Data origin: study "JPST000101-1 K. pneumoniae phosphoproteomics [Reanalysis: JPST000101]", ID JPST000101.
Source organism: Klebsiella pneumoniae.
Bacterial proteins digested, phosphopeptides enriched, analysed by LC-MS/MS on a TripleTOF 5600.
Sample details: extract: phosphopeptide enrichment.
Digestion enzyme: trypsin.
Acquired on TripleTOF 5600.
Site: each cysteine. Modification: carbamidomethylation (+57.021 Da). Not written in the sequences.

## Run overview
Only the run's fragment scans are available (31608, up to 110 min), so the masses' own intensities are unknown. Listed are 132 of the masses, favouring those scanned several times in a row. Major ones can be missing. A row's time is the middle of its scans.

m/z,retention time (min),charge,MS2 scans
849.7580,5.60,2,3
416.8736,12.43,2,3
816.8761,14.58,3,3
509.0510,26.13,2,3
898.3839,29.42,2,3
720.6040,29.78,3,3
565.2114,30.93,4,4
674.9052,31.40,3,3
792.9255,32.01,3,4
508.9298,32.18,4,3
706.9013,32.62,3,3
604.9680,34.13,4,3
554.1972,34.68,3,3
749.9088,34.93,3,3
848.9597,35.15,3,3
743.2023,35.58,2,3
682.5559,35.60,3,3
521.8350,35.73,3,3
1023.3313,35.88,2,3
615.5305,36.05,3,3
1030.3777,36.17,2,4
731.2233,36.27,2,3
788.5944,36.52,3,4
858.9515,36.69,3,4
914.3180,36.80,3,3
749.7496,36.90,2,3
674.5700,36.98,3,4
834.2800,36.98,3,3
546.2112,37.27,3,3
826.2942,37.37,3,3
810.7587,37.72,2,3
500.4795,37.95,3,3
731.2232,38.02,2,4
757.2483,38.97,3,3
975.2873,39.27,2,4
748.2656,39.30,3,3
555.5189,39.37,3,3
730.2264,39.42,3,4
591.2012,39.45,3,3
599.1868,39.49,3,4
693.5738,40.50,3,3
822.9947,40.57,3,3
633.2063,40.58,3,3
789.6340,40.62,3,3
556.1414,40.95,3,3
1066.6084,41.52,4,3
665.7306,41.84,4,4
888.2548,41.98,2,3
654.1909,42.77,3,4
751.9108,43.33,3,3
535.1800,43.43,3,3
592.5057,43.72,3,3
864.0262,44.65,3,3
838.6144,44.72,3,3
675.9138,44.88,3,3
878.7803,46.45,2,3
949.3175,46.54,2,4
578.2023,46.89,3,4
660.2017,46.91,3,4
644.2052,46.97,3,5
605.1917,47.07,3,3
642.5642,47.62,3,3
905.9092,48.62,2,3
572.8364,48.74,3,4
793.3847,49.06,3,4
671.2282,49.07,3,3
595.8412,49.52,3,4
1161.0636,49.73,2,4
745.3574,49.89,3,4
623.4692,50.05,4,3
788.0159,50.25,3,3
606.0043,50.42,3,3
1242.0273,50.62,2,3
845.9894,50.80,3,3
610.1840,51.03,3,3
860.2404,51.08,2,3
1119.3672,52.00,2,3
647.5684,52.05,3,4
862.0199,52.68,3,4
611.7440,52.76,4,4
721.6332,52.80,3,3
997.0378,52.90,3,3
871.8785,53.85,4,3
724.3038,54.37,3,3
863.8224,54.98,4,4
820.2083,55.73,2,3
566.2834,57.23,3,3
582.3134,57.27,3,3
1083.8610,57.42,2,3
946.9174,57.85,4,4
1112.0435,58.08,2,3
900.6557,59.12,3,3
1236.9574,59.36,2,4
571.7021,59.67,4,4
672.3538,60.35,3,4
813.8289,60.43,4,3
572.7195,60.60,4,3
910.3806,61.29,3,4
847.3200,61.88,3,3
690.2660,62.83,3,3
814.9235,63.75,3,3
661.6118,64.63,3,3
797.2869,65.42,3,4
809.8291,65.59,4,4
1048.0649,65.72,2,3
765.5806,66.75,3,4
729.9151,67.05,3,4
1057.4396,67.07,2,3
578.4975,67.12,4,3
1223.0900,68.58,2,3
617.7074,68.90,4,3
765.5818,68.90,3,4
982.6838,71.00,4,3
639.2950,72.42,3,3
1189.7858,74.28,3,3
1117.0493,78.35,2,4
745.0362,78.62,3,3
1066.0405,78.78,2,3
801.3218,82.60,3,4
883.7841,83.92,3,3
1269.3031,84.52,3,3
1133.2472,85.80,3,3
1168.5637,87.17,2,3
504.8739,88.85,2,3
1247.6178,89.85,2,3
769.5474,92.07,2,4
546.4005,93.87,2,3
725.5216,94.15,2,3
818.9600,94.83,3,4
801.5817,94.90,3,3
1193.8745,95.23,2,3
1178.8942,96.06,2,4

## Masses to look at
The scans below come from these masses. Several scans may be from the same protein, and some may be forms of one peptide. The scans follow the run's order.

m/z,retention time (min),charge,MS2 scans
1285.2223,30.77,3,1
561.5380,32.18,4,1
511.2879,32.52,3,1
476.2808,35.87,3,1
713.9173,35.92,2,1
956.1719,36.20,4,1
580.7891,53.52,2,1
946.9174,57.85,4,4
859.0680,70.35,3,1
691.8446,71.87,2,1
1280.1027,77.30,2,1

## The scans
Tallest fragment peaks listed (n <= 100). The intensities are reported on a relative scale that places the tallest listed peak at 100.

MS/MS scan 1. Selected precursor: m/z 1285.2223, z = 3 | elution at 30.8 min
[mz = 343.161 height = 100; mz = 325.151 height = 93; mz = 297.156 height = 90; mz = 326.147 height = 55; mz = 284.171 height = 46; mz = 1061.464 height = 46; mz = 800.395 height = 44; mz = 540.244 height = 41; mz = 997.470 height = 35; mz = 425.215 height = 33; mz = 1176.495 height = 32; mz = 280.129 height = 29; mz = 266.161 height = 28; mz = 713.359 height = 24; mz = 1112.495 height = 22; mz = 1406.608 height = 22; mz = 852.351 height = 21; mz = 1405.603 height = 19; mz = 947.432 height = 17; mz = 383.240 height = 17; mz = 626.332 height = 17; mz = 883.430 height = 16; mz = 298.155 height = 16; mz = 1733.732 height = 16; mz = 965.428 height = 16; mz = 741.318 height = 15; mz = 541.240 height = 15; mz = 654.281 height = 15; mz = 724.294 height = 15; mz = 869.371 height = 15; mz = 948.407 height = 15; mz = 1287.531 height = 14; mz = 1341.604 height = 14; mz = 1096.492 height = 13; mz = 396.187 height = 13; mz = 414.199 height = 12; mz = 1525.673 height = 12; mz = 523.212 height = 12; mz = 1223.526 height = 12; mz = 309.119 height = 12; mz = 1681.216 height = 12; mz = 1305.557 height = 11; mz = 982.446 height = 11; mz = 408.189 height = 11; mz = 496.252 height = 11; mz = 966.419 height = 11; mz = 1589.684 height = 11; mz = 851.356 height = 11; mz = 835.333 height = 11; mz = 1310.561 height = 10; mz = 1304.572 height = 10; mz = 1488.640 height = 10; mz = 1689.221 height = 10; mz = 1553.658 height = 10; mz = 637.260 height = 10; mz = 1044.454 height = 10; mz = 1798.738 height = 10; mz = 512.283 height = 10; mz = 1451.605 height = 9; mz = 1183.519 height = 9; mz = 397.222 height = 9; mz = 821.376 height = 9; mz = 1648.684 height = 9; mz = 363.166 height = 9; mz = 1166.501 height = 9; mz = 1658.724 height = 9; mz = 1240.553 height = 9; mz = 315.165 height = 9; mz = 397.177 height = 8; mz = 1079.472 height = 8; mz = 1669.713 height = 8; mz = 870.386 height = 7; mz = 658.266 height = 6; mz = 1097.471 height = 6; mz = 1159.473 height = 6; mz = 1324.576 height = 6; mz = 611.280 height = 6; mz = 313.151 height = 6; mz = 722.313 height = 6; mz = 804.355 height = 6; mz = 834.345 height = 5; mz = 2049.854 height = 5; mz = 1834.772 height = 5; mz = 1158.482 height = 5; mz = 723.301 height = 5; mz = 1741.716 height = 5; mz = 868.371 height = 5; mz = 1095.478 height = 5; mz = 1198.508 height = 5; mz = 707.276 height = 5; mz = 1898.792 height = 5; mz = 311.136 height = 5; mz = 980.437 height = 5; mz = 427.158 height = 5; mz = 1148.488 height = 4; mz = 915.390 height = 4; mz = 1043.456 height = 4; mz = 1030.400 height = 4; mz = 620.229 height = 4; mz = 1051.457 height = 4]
Top candidate: ENVAPNNVDNSQINSGSGGTTGSTM[+15.9949]TQDNM[+15.9949]SSNEVHK (prob. 90%)
From: Putative homeobox protein (FME62_09190, A0A1B2ZHX9)
Peak assignments:
y2-18: 266.161
y2: 284.171
a3: 315.165
b3-18: 325.151
PNN internal: 326.147
b3: 343.161
y3: 383.240
b4-18: 396.187
b4-17: 397.177
b4: 414.199
PNNV internal: 425.215
y4: 512.283
PNNVD internal: 540.244
y5: 626.332
PNNVDN internal: 654.281
y6: 713.359
b7-17: 722.313
y7: 800.395
b8-17: 821.376
y8-64: 883.430
y8: 947.432
y9-64: 997.470
y9-18: 1043.456
y9-17: 1044.454
y9: 1061.464
y10-64: 1112.495
y10-18: 1158.482
y10-17: 1159.473
y10: 1176.495
y11-64: 1240.553
y11-17: 1287.531
y11: 1304.572
y12-64: 1341.604
y12: 1405.603
y12+i: 1406.608
y13-64: 1488.640
y14-64: 1589.684
y16-64: 1733.732
y17: 1898.792

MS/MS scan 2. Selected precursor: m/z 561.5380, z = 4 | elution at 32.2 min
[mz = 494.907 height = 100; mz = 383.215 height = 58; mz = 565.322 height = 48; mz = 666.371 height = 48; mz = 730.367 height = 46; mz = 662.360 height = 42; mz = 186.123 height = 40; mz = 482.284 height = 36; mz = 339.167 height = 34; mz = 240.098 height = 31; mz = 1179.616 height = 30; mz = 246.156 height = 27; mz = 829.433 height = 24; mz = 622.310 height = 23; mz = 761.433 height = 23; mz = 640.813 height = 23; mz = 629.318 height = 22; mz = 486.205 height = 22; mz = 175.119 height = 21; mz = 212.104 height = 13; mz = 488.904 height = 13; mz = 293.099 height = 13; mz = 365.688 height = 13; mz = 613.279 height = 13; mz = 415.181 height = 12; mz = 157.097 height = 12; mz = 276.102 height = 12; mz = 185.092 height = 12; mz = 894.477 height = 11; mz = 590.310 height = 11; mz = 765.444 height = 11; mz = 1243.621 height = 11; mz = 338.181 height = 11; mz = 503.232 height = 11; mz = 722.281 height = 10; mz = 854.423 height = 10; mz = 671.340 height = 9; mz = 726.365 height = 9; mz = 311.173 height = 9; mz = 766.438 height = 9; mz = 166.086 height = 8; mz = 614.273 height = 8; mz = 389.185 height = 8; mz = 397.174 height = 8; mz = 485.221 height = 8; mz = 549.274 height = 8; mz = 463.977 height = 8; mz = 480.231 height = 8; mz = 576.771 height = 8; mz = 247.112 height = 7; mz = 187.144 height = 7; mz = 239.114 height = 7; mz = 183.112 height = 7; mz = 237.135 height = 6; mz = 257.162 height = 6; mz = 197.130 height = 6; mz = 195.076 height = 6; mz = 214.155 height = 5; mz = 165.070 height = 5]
Top candidate: QQVM[+15.9949]QIAGKPSTEVTM[+15.9949]VHAR (prob. 90%)
From: Osmotically-inducible lipoprotein OsmE (osmE, A0A939SSG6)
Peak assignments:
PS-28 internal: 157.097
y1: 175.119
PS internal: 185.092
GK internal: 186.123
VH internal: 237.135
b2-18: 239.114
b2-17: 240.098
y2: 246.156
VM[+15.9949] internal: 247.112
AGK internal: 257.162
M[+15.9949]Q internal: 276.102
b3-18: 338.181
b3-17: 339.167
y6^2: 365.688
y3: 383.215
M[+15.9949]QI internal: 389.185
PSTE internal: 415.181
y4: 482.284
b4-18: 485.221
b4-17: 486.205
b4: 503.232
y5-64: 565.322
y11-64^2: 590.310
b5-18: 613.279
y11^2: 622.310
y5: 629.318
y6-64: 666.371
b6-18: 726.365
y6: 730.367
y7: 829.433
b8-18: 854.423
y8-64: 894.477
y11-64: 1179.616
y11: 1243.621

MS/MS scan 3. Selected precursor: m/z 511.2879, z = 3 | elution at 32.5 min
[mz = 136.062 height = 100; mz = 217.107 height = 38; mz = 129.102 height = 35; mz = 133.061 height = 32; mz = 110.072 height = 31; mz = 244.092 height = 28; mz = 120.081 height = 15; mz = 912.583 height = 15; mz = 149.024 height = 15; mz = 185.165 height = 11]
Top candidate: DQFTQPVVKDVKK (prob. 60%)
From: Osmotically-inducible lipoprotein OsmE (osmE, A0A939SSG6), if the peptide is right
Peak assignments:
immonium F: 120.081
y1-18: 129.102
b2: 244.092
y8: 912.583

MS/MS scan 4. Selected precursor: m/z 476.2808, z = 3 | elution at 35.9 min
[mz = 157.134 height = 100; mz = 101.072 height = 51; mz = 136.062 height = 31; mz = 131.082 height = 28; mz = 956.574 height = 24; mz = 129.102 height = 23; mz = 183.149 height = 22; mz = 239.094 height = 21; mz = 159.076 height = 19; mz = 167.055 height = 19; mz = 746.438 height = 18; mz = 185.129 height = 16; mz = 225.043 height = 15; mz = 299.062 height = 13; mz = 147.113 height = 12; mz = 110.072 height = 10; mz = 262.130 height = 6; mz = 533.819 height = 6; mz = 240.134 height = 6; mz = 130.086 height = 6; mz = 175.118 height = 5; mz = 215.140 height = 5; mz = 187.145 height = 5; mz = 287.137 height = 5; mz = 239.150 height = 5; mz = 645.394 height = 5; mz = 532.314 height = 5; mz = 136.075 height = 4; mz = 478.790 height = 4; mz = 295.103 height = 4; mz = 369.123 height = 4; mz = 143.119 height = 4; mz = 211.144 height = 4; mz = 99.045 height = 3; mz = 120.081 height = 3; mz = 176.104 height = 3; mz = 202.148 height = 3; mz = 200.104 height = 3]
Top candidate: AISAQPITLEQKK (prob. 99%)
From: Intermembrane phospholipid transport system binding protein MlaC (mlaC, A0A2X3F906)
Peak assignments:
immonium Q: 101.072
y1-18: 129.102
y1-17: 130.086
y1: 147.113
a2: 157.134
b2: 185.129
SAQ internal: 287.137
y8^2: 478.790
y4: 532.314
y9-18^2: 533.819
y5: 645.394
y6: 746.438
y8: 956.574

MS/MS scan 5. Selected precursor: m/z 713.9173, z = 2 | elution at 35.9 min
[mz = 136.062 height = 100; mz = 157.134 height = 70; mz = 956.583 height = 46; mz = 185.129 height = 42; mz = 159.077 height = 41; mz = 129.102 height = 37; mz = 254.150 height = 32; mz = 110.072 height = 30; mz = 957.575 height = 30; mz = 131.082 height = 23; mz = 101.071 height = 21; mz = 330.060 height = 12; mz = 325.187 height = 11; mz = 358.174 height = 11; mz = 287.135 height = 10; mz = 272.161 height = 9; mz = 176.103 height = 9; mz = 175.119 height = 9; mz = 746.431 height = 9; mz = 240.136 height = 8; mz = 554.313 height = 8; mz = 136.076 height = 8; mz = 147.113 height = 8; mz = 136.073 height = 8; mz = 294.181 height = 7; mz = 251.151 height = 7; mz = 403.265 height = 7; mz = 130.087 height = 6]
Same neutral mass as scan 4, in a different charge state and at about the same time. The peaks in common include scan 4's b2, y1, y6 and y8.
Top candidate: AISAQPITLEQKK (prob. 99%)
From: Intermembrane phospholipid transport system binding protein MlaC (mlaC, A0A2X3F906)
Peak assignments:
immonium Q: 101.071
y1-18: 129.102
y1-17: 130.087
y1: 147.113
a2: 157.134
b2: 185.129
b3-18: 254.150
b3: 272.161
SAQ internal: 287.135
b4-18: 325.187
y3: 403.265
y6: 746.431
y8: 956.583

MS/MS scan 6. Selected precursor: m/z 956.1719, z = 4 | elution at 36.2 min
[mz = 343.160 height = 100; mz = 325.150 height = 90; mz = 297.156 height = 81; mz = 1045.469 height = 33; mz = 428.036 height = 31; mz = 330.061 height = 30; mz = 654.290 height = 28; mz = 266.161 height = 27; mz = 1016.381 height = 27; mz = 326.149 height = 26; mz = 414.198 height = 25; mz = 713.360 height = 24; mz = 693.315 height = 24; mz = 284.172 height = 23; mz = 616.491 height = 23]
Against scan 1, this peptide measures about 31.99 Da lighter. Recurring here: scan 1's b3, b4, y2 and y6.
Top candidate: ENVAPNNVDNSQINSGSGGTTGSTMTQDNMSSNEVHK (prob. 60%)
From: Putative homeobox protein (FME62_09190, A0A1B2ZHX9), if the peptide is right
Peak assignments:
y2-18: 266.161
y2: 284.172
b3-18: 325.150
b3: 343.160
b4: 414.198
y6: 713.360
y9: 1045.469

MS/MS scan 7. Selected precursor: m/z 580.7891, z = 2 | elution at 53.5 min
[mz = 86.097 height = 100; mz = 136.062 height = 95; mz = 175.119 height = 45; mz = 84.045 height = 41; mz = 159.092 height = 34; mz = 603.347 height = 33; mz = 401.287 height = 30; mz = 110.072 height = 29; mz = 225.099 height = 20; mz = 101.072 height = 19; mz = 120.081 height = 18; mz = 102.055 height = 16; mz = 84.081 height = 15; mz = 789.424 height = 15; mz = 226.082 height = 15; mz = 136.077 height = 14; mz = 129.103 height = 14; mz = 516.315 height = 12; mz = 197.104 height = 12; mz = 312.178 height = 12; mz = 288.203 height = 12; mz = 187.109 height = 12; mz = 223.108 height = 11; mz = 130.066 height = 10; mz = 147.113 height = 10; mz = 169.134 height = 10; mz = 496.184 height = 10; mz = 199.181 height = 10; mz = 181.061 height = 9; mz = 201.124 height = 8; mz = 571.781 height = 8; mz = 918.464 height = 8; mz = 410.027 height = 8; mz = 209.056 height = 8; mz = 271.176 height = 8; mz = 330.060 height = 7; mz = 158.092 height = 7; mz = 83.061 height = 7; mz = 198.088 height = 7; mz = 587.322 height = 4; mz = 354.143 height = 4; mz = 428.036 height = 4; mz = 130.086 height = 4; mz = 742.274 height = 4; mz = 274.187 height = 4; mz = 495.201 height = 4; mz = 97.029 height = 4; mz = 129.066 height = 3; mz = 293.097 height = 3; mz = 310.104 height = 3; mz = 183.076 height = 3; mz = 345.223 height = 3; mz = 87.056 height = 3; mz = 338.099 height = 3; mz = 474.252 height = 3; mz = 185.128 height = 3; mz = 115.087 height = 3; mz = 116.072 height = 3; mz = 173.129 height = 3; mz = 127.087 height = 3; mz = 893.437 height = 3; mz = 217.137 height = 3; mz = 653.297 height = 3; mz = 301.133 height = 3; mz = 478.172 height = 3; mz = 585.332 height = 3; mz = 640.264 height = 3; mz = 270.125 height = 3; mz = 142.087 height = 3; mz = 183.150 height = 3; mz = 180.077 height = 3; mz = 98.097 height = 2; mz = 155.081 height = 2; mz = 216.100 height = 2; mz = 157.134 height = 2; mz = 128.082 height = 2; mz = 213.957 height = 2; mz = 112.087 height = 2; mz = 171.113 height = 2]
Top candidate: QNEWSDLLR (prob. 99%)
From: Intermembrane phospholipid transport system binding protein MlaC (mlaC, A0A2X3F906)
Peak assignments:
immonium E-18: 84.045
immonium L/I: 86.097
immonium N: 87.056
a1: 101.072
immonium E: 102.055
immonium R-17: 112.087
y1-17: 158.092
immonium W: 159.092
y1: 175.119
b2-18: 225.099
b2-17: 226.082
y2-17: 271.176
y2: 288.203
b3-18: 354.143
y3: 401.287
y4: 516.315
precursor-18^2: 571.781
y5-18: 585.332
y5: 603.347
b6-18: 742.274
y6: 789.424
y7: 918.464

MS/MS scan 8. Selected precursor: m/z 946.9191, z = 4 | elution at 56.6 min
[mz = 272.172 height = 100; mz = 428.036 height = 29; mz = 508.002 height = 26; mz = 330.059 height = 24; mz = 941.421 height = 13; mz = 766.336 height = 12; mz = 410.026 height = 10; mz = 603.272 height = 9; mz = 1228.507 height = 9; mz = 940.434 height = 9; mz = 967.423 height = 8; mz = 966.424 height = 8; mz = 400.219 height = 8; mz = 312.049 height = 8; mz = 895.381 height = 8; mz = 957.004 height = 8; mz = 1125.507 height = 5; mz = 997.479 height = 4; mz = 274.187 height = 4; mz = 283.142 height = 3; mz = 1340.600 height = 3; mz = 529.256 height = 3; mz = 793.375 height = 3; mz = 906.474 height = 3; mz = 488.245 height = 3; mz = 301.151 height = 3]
Top candidate: DGKVETYFVALDETGHVM[+15.9949]NSGYQTCAEYDTDPR (prob. 90%)
From: Osmotically-inducible lipoprotein OsmE (osmE, A0A939SSG6)
Peak assignments:
y2: 272.172
b3-18: 283.142
b3: 301.151
b4: 400.219
y4: 488.245
b5: 529.256
y5: 603.272
y6: 766.336
b7: 793.375
y7: 895.381
b8: 940.434
y8: 966.424
y8+i: 967.423
b21-17^2: 1125.507

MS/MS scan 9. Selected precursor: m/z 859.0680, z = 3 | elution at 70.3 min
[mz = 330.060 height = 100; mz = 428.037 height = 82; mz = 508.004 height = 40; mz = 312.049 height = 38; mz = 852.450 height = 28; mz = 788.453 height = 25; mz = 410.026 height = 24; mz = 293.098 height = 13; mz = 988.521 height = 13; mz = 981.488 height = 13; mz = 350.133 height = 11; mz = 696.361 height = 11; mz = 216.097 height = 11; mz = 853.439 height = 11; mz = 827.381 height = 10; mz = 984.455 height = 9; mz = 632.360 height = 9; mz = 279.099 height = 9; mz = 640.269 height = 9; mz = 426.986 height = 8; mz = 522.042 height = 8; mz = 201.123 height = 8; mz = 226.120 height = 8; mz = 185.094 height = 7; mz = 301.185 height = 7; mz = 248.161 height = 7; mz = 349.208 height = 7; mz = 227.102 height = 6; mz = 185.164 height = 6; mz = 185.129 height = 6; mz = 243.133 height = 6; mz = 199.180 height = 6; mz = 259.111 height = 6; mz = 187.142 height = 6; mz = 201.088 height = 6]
Top candidate: NTQTGNWQAYDMIAEGVSM[+15.9949]ITTK (prob. 90%)
From: Intermembrane phospholipid transport system binding protein MlaC (mlaC, A0A2X3F906)
Peak assignments:
b2: 216.097
y2: 248.161
y3: 349.208
y6-64: 632.360
y6: 696.361
y8-64: 788.453
y8: 852.450
y9: 981.488

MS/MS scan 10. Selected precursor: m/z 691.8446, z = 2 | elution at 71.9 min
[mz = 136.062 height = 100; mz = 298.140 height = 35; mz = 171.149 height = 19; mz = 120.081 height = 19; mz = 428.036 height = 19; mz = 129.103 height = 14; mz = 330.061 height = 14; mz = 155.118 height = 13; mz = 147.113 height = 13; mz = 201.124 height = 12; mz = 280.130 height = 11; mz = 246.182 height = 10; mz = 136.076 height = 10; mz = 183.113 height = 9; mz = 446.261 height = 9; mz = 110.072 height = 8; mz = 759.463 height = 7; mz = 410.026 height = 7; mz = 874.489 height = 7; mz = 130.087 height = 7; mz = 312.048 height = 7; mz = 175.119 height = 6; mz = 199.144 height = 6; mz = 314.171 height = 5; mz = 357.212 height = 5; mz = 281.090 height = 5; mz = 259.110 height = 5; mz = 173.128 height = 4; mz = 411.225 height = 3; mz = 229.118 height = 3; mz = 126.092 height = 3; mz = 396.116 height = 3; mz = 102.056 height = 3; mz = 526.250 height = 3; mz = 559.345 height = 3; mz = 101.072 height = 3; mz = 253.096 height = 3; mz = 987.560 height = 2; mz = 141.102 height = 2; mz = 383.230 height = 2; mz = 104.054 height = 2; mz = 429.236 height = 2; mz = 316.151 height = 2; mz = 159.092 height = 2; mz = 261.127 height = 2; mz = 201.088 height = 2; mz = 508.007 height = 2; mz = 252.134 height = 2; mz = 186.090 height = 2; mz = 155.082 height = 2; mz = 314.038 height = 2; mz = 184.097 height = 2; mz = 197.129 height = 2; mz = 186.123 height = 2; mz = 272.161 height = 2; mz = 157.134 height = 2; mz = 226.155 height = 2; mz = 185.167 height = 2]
Top candidate: S[+79.9663]LDLDSIIAEVK (prob. 99%)
From: Keratin, type II cytoskeletal 1 (KRT1, P04264, Homo sapiens) (or a close relative), a common contaminant
Peak assignments:
immonium E: 102.056
y1-18: 129.103
y1-17: 130.087
y1: 147.113
b2-98: 183.113
y2: 246.182
a2: 253.096
b2: 281.090
b3-98: 298.140
IAE internal: 314.171
LDS internal: 316.151
y3-18: 357.212
b3: 396.116
b4-98: 411.225
y4-17: 429.236
y4: 446.261
b5-98: 526.250
y5: 559.345
y7: 759.463
y8: 874.489

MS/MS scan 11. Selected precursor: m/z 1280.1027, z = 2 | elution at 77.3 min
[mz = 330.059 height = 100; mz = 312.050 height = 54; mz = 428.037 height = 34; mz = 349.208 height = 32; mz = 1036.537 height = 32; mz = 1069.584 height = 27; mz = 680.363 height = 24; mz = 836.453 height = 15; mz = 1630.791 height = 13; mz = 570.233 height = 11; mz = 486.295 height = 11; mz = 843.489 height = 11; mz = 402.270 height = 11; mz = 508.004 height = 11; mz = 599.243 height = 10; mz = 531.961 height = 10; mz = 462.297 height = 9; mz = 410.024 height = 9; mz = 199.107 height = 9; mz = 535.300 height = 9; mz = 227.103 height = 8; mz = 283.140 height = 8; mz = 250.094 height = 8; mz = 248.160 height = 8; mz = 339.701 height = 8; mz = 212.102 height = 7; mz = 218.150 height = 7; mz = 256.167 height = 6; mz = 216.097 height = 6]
Against scan 9, the neutral mass is about 15.99 Da lighter. Shared peaks include that scan's b2, y2 and y3. Moved by the same mass: that scan's y6 to 680.363, y8 to 836.453.
Top candidate: NTQTGNWQAYDMIAEGVSMITTK (prob. 90%)
From: Intermembrane phospholipid transport system binding protein MlaC (mlaC, A0A2X3F906)
Peak assignments:
b2: 216.097
y2: 248.160
y3: 349.208
y4: 462.297
b6-17: 599.243
y6: 680.363
y8: 836.453
y10: 1036.537

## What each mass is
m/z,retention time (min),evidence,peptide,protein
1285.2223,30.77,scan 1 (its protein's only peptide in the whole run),ENVAPNNVDNSQINSGSGGTTGSTM[+15.9949]TQDNM[+15.9949]SSNEVHK,Putative homeobox protein (A0A1B2ZHX9) (rests on one peptide)
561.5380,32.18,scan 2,QQVM[+15.9949]QIAGKPSTEVTM[+15.9949]VHAR,osmE
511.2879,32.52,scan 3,DQFTQPVVKDVKK (uncertain),"osmE, if the peptide is right"
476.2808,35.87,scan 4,AISAQPITLEQKK,mlaC
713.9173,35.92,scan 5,AISAQPITLEQKK,mlaC
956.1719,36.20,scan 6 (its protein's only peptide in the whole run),ENVAPNNVDNSQINSGSGGTTGSTMTQDNMSSNEVHK (uncertain),"Putative homeobox protein (A0A1B2ZHX9), if the peptide is right (rests on one peptide)"
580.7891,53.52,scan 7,QNEWSDLLR,mlaC
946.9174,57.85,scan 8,DGKVETYFVALDETGHVM[+15.9949]NSGYQTCAEYDTDPR,osmE
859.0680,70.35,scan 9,NTQTGNWQAYDMIAEGVSM[+15.9949]ITTK,mlaC
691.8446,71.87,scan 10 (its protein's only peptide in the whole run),S[+79.9663]LDLDSIIAEVK,"KRT1 of Homo sapiens (or a close relative), a contaminant (rests on one peptide)"
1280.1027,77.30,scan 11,NTQTGNWQAYDMIAEGVSMITTK,mlaC

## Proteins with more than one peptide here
- Scans 2 and 8: 2 peptides of Osmotically-inducible lipoprotein OsmE (osmE, A0A939SSG6). These scans cover residues 46-65 and 77-109 of its 130 residues. Scan 3 may belong here too.
- Scans 4, 5, 7, 9 and 11: 3 peptides of Intermembrane phospholipid transport system binding protein MlaC (mlaC, A0A2X3F906). These scans cover residues 155-186 and 199-211 of its 211 residues.